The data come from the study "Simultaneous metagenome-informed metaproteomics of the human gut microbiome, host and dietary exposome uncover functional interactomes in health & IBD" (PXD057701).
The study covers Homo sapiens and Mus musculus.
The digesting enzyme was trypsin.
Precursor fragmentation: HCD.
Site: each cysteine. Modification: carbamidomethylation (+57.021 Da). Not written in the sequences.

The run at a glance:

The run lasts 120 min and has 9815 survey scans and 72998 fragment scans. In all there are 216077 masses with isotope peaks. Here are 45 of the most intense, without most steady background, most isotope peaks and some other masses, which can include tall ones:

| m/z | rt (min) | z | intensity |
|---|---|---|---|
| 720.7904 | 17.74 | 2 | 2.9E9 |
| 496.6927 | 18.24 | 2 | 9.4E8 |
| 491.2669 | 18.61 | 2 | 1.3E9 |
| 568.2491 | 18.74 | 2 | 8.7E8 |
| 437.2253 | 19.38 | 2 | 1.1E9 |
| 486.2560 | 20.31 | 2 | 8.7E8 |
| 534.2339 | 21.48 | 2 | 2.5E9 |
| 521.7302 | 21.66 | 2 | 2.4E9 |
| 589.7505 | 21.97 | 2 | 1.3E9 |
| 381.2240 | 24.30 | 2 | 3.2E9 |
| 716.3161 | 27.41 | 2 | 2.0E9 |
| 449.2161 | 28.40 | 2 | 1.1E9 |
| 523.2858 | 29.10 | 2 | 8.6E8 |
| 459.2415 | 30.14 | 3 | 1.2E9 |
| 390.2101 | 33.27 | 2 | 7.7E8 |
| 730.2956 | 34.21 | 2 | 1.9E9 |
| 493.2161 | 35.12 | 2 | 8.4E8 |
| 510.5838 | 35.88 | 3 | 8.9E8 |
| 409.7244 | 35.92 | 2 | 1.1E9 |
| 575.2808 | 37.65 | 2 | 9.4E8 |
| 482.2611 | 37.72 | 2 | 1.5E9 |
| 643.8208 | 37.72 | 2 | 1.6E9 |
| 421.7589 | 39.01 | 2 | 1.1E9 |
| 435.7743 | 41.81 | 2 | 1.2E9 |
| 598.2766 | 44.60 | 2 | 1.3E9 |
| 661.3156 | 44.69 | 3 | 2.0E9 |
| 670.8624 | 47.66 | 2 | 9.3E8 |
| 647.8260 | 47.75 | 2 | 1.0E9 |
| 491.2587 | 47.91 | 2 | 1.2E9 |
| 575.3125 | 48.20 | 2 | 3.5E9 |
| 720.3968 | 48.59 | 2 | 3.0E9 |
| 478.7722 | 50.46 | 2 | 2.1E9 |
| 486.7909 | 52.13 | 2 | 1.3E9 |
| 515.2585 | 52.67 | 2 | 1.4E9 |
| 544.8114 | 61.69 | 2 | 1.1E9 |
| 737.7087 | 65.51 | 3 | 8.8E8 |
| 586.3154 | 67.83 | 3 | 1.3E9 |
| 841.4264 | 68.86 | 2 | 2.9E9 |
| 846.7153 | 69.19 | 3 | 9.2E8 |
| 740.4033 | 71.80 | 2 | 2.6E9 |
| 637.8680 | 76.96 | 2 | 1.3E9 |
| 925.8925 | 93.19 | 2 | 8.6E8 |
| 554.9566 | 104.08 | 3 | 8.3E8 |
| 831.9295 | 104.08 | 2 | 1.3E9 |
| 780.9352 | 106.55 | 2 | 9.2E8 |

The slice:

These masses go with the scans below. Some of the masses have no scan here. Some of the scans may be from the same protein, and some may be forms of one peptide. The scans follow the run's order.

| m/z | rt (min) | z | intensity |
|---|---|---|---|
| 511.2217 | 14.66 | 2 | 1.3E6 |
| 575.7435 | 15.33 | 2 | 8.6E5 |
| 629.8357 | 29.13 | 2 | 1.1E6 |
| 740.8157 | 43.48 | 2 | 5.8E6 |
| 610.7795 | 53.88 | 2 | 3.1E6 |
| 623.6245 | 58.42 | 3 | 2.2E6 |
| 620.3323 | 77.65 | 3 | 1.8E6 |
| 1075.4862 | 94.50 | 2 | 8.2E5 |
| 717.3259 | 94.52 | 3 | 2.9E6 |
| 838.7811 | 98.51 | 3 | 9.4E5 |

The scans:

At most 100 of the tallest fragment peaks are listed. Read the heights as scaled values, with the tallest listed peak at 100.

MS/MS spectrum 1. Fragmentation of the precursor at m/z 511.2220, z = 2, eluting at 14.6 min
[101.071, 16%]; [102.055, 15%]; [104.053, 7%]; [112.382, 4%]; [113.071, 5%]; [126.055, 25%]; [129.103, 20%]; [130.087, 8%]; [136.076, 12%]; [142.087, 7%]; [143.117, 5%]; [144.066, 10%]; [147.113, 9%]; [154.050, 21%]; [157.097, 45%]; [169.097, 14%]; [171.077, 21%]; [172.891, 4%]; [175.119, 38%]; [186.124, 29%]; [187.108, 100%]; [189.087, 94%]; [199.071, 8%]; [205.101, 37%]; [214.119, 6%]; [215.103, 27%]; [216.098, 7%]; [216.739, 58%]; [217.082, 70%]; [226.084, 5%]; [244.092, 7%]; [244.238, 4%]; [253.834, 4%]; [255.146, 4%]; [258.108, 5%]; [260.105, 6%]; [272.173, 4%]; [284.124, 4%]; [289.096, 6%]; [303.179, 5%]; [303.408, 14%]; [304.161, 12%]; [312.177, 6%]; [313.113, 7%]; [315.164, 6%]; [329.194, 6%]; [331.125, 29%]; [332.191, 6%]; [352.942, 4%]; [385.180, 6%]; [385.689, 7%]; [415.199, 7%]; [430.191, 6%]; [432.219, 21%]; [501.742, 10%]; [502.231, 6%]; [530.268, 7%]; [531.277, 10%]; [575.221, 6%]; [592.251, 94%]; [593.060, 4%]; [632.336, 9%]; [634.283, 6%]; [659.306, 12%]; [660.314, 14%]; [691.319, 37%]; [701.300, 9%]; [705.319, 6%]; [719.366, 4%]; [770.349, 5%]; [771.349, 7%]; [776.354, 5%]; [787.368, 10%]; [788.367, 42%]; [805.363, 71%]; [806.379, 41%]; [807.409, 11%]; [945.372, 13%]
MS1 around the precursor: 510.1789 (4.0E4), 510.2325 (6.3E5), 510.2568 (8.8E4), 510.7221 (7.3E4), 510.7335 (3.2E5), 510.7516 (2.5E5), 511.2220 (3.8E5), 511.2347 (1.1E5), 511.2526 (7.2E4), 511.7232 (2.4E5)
Assignment: SENVCQER
Probability correct: 0.99
Source protein: Afamin (Afm, O89020, Mus musculus)
Labelled peaks: 101.071 imm(Q), 102.055 imm(E), 175.119 y1, 189.087 a2, 199.071 b2-H2O, 217.082 b2, 304.161 y2, 313.113 b3-H2O, 331.125 b3, 415.199 y3-NH3, 430.191 b4, 432.219 y3, 575.221 y4-NH3, 592.251 y4, 691.319 y5, 805.363 y6

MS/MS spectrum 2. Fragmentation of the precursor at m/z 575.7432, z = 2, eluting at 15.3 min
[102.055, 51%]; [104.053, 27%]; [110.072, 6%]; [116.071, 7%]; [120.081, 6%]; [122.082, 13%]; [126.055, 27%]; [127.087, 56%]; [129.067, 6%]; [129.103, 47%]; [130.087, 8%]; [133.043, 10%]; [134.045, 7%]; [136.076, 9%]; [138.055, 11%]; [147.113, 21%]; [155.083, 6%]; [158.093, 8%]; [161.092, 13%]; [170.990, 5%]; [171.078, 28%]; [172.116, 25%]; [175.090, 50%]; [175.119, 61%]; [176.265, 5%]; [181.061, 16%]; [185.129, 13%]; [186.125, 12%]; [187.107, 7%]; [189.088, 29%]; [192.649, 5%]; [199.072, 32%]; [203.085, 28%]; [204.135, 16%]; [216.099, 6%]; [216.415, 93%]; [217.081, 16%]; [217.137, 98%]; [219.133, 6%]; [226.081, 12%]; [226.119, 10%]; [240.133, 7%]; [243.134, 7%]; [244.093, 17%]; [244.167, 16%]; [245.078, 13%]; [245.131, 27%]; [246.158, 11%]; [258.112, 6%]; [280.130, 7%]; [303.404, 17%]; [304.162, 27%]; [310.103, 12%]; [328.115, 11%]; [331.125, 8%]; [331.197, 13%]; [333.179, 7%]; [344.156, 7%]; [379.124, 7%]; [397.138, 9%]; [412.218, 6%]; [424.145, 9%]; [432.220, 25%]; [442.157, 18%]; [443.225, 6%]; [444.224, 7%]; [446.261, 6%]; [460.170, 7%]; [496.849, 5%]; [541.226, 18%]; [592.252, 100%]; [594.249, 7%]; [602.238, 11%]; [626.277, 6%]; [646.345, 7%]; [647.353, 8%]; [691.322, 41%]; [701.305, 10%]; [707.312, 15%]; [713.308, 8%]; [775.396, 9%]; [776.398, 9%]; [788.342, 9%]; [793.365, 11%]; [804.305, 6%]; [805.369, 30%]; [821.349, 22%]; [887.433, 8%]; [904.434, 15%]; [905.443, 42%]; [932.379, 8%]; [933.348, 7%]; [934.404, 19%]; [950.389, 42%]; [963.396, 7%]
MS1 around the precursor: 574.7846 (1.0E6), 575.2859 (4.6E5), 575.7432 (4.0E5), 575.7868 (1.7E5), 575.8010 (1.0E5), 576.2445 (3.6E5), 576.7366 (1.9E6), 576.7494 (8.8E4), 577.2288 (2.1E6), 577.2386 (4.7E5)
Against scan 1, the neutral mass is about 129.04 Da heavier. The peaks in common include that scan's y1, y2, y3, y4, y5 and y6. Shifted by that mass: that scan's b3 to 460.170 (b4 here).
Assignment: ESENVCQER
Probability correct: 0.99
Source protein: Afamin (Afm, O89020, Mus musculus)
Labelled peaks: 102.055 a1, 133.043 imm(C(cam)), 158.093 y1-NH3, 175.119 y1, 189.088 a2, 199.072 b2-H2O, 217.081 b2, 304.162 y2, 328.115 b3-H2O, 331.125 internal SEN, 432.220 y3, 442.157 b4-H2O, 460.170 b4, 541.226 b5-H2O, 592.252 y4, 691.322 y5, 788.342 y6-NH3, 805.369 y6, 934.404 y7

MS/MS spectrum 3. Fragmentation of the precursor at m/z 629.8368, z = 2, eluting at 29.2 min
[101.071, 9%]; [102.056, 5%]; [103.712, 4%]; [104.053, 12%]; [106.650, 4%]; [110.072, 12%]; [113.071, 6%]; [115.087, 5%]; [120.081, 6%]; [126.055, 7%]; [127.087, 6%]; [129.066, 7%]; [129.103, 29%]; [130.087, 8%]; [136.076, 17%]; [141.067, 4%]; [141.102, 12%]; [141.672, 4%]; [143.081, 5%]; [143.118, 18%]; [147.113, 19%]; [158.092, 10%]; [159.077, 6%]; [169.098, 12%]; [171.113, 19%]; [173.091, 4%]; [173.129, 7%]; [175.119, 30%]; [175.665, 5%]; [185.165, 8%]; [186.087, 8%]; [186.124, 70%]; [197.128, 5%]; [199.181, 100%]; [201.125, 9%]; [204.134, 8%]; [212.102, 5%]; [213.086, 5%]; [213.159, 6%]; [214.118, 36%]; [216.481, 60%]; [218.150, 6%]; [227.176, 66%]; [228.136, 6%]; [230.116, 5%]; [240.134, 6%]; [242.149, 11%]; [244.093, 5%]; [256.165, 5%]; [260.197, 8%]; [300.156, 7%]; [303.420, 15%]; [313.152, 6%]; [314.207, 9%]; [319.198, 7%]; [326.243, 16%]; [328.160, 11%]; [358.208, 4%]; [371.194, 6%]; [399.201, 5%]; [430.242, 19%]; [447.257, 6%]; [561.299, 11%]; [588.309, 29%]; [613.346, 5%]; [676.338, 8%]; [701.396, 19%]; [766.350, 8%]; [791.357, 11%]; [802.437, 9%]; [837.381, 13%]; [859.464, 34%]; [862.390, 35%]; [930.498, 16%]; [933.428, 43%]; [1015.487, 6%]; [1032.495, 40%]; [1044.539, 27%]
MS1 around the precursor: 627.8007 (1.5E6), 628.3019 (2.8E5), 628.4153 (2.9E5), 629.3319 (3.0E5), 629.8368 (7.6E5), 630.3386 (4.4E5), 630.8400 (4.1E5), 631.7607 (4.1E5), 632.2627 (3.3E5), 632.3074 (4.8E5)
Assignment: LIVAADDNQTAK
Probability correct: 0.99
Source protein: Sucrase-isomaltase, intestinal (Sis, F8VQM5, Mus musculus)
Labelled peaks: 101.071 imm(Q), 129.103 y1-H2O, 130.087 y1-NH3, 147.113 y1, 199.181 a2, 201.125 y2-NH3, 218.150 y2, 227.176 b2, 242.149 internal VAA, 319.198 y3, 326.243 b3, 447.257 y4, 561.299 y5, 791.357 y7, 862.390 y8, 933.428 y9, 1032.495 y10

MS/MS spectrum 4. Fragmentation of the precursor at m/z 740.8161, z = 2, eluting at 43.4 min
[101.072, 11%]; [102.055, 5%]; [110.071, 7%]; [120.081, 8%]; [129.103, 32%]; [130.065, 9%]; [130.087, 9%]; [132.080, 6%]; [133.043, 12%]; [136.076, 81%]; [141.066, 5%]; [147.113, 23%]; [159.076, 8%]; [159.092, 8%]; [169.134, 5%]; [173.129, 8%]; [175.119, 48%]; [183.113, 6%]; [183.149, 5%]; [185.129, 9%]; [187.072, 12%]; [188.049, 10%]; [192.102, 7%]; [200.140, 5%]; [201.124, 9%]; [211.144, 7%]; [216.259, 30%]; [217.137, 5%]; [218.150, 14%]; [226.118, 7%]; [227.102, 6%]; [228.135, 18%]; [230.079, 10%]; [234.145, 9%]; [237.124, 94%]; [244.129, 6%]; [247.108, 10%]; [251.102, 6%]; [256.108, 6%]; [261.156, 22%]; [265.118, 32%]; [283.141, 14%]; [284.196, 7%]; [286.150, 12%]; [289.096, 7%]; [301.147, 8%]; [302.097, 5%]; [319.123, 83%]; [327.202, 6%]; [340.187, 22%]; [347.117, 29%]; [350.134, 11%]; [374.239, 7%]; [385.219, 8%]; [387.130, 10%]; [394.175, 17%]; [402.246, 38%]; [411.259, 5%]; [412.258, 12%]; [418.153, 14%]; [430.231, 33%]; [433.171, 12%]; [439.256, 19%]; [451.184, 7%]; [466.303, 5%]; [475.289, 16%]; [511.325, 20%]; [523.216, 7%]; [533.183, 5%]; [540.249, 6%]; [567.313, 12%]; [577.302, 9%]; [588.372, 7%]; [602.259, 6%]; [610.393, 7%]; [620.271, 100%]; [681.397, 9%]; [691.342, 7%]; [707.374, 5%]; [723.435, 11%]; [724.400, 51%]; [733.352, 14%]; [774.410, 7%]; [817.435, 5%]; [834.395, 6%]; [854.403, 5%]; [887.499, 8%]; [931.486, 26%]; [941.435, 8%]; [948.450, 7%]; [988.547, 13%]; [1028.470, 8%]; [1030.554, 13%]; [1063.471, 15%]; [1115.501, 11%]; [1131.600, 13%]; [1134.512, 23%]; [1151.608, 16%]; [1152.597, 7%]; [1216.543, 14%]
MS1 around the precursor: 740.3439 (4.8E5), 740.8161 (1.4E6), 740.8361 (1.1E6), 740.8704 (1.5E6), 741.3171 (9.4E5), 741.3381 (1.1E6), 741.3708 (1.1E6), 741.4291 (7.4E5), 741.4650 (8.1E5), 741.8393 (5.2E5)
Assignment: CWADNTLPECSK
Probability correct: 0.99
Source protein: Afamin (Afm, O89020, Mus musculus)
Labelled peaks: 102.055 imm(E), 129.103 y1-H2O, 130.087 y1-NH3, 133.043 a1, 147.113 y1, 159.092 imm(W), 234.145 y2, 319.123 a2, 340.187 internal LPE, 347.117 b2, 387.130 internal PEC, 394.175 y3, 418.153 b3, 523.216 y4, 533.183 b4, 602.259 y5-H2O, 620.271 y5, 733.352 y6, 834.395 y7, 948.450 y8, 1063.471 y9, 1134.512 y10

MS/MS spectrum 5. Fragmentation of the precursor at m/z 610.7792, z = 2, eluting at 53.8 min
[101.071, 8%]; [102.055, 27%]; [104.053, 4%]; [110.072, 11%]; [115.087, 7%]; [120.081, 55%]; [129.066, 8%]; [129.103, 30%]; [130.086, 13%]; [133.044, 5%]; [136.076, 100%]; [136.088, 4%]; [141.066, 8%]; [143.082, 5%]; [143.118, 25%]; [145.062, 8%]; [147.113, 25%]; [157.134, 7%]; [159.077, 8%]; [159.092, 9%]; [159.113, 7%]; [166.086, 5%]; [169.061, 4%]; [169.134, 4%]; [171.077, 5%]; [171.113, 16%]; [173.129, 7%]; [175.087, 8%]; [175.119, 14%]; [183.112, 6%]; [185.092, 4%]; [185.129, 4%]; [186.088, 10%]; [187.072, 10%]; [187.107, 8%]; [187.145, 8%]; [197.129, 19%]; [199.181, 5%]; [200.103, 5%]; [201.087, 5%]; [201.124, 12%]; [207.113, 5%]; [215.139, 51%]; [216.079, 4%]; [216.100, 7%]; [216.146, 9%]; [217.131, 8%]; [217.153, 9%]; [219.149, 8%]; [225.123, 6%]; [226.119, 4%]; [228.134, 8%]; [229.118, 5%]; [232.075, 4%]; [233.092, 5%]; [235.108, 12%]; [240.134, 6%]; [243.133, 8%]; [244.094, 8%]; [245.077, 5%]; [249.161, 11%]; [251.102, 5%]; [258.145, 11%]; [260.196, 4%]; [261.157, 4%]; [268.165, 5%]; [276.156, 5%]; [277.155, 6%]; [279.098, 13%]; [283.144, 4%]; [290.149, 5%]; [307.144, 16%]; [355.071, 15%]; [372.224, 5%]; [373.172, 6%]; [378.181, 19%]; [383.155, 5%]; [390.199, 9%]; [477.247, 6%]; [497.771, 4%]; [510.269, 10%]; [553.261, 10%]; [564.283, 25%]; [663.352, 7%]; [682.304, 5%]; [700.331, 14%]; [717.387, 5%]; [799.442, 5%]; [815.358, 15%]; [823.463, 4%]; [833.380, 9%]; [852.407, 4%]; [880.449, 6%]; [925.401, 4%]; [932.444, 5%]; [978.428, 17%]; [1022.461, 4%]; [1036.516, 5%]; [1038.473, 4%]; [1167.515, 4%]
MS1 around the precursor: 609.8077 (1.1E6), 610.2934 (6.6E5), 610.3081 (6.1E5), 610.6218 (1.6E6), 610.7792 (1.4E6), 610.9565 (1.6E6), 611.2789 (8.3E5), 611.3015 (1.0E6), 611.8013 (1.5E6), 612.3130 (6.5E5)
Assignment: EIYDFYNEK
Probability correct: 0.99
Source protein: Sucrase-isomaltase, intestinal (Sis, F8VQM5, Mus musculus)
Labelled peaks: 102.055 a1, 120.081 imm(F), 129.103 y1-H2O, 130.086 y1-NH3, 136.076 imm(Y), 147.113 y1, 215.139 a2, 225.123 b2-H2O, 243.133 b2, 258.145 y2-H2O, 276.156 y2, 373.172 y3-NH3, 390.199 y3, 553.261 y4, 700.331 y5, 815.358 y6, 978.428 y7

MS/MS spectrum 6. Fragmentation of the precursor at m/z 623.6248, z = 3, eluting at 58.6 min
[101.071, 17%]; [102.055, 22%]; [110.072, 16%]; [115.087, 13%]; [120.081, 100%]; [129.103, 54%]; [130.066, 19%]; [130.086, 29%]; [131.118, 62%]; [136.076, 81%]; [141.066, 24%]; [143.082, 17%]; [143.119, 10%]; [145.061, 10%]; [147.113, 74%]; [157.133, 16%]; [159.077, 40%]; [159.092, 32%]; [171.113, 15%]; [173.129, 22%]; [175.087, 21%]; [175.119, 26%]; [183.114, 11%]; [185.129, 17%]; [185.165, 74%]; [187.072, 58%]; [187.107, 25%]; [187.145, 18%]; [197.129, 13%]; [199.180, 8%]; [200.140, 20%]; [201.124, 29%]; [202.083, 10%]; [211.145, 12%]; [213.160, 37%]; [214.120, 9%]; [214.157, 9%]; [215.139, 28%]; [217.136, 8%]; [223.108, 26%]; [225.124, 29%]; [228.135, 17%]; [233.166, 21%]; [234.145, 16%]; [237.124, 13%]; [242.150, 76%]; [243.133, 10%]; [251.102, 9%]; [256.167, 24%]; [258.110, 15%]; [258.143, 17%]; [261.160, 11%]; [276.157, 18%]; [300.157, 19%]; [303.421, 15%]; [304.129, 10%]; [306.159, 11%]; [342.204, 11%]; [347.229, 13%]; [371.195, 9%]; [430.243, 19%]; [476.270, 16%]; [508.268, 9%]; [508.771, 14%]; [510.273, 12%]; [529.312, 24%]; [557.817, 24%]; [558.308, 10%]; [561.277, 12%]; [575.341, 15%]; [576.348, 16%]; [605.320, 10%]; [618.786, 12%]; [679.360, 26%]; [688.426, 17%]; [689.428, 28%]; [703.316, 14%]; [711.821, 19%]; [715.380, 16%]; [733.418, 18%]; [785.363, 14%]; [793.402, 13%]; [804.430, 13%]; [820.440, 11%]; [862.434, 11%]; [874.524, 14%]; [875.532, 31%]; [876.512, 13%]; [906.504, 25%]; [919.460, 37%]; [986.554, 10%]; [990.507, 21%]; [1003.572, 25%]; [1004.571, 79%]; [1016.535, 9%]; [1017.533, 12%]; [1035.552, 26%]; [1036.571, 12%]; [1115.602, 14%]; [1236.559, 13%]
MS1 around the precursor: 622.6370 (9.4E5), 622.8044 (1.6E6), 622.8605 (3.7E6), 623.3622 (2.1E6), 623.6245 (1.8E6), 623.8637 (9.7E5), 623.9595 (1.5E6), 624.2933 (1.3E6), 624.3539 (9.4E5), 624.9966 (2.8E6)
Assignment: GELFWDDGESKDTIEK
Probability correct: 0.99
Source protein: Sucrase-isomaltase, intestinal (Sis, F8VQM5, Mus musculus)
Labelled peaks: 102.055 imm(E), 120.081 imm(F), 129.103 y1-H2O, 130.066 y2-NH3 2+, 130.086 y1-NH3, 147.113 y1, 159.077 a2, 159.092 imm(W), 187.072 b2, 258.143 y2-H2O, 276.157 y2, 300.157 b3, 561.277 y10 2+, 605.320 y5, 618.786 y11 2+, 703.316 y12-NH3 2+, 711.821 y12 2+, 733.418 y6, 785.363 y13 2+, 820.440 y7, 1236.559 y11
Further peaks fit a co-eluting peptide: LQESVIVEISK [z=2] - 234.145 y2, 242.150 b2, 347.229 y3, 371.195 b3, 476.270 y4, 575.341 y5, 688.426 y6, 874.524 y8, 1003.572 y9

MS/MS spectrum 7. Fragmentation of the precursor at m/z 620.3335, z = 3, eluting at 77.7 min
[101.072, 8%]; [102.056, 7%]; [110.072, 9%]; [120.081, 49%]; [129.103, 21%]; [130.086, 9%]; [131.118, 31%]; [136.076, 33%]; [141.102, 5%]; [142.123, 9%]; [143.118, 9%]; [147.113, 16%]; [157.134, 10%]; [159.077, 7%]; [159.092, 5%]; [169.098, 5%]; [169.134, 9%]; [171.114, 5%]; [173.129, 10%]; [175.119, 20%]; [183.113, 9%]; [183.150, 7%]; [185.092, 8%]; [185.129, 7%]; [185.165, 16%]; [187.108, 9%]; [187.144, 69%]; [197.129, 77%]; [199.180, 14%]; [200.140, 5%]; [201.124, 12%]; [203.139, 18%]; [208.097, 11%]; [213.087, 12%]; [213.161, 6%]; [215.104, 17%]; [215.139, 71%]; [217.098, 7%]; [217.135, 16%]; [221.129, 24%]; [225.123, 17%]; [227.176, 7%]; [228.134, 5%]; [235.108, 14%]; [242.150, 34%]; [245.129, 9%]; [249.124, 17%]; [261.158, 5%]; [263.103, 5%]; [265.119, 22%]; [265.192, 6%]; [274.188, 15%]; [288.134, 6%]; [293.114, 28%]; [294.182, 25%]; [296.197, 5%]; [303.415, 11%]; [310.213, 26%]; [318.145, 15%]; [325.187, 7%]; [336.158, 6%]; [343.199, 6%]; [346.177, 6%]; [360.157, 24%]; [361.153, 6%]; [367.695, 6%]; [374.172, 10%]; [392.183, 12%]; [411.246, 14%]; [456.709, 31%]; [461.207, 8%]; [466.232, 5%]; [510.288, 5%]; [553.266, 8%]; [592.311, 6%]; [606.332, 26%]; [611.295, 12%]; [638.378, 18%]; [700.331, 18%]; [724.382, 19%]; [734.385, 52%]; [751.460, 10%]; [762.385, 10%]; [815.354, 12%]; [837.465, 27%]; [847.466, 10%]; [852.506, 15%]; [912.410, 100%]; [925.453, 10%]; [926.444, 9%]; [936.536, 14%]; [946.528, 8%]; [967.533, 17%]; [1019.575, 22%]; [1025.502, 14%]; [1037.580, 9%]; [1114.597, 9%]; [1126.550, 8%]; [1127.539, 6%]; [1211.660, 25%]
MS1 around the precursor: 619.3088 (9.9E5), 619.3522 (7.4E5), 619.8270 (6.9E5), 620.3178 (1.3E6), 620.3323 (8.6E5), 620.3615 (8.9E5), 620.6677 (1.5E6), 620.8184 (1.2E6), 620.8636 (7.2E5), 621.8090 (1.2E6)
Assignment: LQTFSAPFDTINLHVR
Probability correct: 0.99
Source protein: Sucrase-isomaltase, intestinal (Sis, F8VQM5, Mus musculus)
Labelled peaks: 101.072 imm(Q), 110.072 imm(H), 120.081 imm(F), 175.119 y1, 225.123 b2-NH3, 242.150 b2, 274.188 y2, 325.187 b3-H2O, 343.199 b3, 411.246 y3, 606.332 y10 2+, 638.378 y5, 751.460 y6, 852.506 y7, 967.533 y8, 1114.597 y9, 1211.660 y10
Further peaks fit a co-eluting peptide: ITLPDFSGDFK [z=2] - 147.113 y1, 215.139 b2, 294.182 y2, 466.232 y4, 553.266 y5, 700.331 y6, 815.354 y7, 912.410 y8, 1025.502 y9, 1126.550 y10

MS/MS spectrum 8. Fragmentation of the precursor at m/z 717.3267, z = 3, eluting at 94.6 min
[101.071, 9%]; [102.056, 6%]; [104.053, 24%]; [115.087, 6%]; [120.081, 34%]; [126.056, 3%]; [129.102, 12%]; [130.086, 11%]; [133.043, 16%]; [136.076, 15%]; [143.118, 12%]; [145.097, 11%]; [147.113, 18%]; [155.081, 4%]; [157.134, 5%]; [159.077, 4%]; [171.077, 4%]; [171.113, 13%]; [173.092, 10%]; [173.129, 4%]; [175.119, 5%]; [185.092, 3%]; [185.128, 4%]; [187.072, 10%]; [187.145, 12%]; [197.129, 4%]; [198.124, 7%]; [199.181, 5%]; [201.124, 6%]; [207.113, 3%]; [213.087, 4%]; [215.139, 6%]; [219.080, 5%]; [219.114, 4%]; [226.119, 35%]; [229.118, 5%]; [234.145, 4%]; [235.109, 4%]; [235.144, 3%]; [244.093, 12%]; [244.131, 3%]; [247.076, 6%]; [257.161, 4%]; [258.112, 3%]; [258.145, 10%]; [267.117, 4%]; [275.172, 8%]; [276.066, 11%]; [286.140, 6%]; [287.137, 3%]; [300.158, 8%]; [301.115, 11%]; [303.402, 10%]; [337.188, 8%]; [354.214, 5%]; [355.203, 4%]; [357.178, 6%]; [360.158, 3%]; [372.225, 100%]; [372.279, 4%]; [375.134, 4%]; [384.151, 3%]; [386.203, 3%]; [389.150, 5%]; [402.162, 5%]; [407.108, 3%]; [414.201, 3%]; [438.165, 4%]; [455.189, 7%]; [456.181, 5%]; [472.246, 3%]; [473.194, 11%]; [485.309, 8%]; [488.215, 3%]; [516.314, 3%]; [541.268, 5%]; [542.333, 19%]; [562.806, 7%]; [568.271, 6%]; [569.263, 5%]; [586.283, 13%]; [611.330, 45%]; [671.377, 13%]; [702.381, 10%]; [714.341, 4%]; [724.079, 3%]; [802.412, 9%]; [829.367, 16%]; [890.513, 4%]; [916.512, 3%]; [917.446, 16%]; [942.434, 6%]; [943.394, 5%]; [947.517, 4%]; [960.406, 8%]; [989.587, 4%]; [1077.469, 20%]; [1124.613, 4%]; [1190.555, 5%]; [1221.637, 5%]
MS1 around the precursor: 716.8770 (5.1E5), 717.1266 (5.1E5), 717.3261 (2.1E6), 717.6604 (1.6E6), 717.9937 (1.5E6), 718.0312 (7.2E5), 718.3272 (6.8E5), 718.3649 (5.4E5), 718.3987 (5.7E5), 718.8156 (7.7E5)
Assignment: TANDAIQDMLCDMEGLPQK
Probability correct: 0.99
Source protein: Afamin (Afm, O89020, Mus musculus)
Labelled peaks: 101.071 imm(Q), 102.056 imm(E), 104.053 imm(M), 129.102 y1-H2O, 130.086 y1-NH3, 133.043 imm(C(cam)), 143.118 internal GL-CO, 145.097 a2, 147.113 y1, 155.081 b2-H2O, 157.134 internal AI-CO, 159.077 internal DA-CO, 171.113 internal GL, 173.092 b2, 185.128 internal AI, 187.072 internal DA, 198.124 internal PQ-CO, 219.080 internal DM-CO, 226.119 internal PQ, 244.093 internal QD, 247.076 internal DM, 257.161 y2-H2O, 258.145 y2-NH3, 275.172 y2, 276.066 internal CD, 287.137 b3, 300.158 internal DAI, 301.115 internal AND, 354.214 y3-H2O, 357.178 internal IQD, 360.158 internal DML, 372.225 y3, 375.134 internal QDM, 384.151 b4-H2O, 389.150 internal LCD, 402.162 b4, 407.108 internal CDM, 414.201 internal NDAI, 455.189 b5-H2O, 473.194 b5, 485.309 y4, 488.215 internal IQDM, 542.333 y5, 568.271 b6-H2O, 569.263 b6-NH3, 586.283 b6, 671.377 y6, 714.341 b7, 802.412 y7, 829.367 b8, 917.446 y8, 960.406 b9, 1077.469 y9, 1190.555 y10

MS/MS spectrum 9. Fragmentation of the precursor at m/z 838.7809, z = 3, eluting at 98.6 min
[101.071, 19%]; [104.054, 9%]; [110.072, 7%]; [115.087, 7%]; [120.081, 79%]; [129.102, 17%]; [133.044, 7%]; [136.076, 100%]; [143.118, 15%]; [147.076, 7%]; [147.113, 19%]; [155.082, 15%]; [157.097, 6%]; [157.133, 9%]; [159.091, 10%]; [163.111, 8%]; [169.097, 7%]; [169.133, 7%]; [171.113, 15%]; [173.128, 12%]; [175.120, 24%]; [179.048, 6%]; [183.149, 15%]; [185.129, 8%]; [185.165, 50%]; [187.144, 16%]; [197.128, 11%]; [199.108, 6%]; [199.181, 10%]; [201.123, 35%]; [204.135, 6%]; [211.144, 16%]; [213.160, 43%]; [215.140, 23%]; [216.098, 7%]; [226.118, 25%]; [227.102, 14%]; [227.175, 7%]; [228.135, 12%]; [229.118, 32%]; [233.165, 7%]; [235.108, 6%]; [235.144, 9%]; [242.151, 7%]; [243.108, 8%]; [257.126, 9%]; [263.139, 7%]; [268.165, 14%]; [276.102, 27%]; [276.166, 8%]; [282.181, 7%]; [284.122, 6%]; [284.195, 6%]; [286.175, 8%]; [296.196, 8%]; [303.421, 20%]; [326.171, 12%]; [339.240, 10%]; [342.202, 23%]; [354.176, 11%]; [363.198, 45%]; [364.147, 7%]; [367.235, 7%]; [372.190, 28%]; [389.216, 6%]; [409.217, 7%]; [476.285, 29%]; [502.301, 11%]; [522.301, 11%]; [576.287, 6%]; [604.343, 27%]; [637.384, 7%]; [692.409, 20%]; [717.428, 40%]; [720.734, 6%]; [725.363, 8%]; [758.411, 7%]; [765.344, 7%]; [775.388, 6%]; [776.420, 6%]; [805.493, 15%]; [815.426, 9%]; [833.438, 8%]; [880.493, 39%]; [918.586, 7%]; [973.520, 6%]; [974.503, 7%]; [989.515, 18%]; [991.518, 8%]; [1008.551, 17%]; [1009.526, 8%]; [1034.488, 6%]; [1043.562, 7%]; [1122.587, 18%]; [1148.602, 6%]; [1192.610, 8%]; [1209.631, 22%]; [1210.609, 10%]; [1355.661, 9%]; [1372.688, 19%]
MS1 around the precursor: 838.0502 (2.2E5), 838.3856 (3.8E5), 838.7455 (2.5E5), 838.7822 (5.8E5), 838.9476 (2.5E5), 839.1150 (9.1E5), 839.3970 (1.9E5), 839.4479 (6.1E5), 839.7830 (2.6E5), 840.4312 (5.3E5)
Assignment: VLFDTSIGPLVYSNQYLQISTR
Probability correct: 0.99
Source protein: Sucrase-isomaltase, intestinal (Sis, F8VQM5, Mus musculus)
Labelled peaks: 101.071 imm(Q), 120.081 imm(F), 136.076 imm(Y), 143.118 internal IG-CO, 155.082 internal GP, 171.113 internal IG, 173.128 internal SI-CO, 175.120 y1, 183.149 internal PL-CO, 185.165 a2, 201.123 internal SI, 211.144 internal PL, 213.160 b2, 235.144 internal VY-CO, 242.151 internal LQ, 243.108 internal NQ, 263.139 internal VY, 268.165 internal IGP, 276.166 y2, 363.198 y3, 367.235 internal GPLV, 476.285 y4, 604.343 y5, 717.428 y6, 758.411 b7-H2O, 776.420 b7, 815.426 b8-H2O, 833.438 b8, 880.493 y7, 991.518 y8-NH3, 1008.551 y8, 1043.562 b10, 1122.587 y9, 1192.610 y10-NH3, 1209.631 y10, 1355.661 y11-NH3, 1372.688 y11

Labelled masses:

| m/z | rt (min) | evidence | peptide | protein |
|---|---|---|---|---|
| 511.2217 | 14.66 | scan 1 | SENVCQER | Afm |
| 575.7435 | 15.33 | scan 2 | ESENVCQER | Afm |
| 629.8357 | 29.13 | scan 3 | LIVAADDNQTAK | Sis |
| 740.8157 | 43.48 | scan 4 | CWADNTLPECSK | Afm |
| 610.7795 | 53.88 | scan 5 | EIYDFYNEK | Sis |
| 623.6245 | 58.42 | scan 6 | GELFWDDGESKDTIEK | Sis |
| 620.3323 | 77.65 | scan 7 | LQTFSAPFDTINLHVR | Sis |
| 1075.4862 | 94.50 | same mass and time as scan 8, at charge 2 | TANDAIQDMLCDMEGLPQK | Afm |
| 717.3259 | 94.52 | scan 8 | TANDAIQDMLCDMEGLPQK | Afm |
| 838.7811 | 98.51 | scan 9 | VLFDTSIGPLVYSNQYLQISTR | Sis |

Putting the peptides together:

- Scans 1, 2, 4 and 8: 4 peptides of Afamin (Afm, O89020, Mus musculus). These scans cover residues 77-107 and 335-343 of its 608 residues.
- Scans 3, 5, 6, 7 and 9: 5 peptides of Sucrase-isomaltase, intestinal (Sis, F8VQM5, Mus musculus). These scans cover residues 201-222, 818-833, 1368-1376, 1662-1677 and 1701-1712 of its 1818 residues.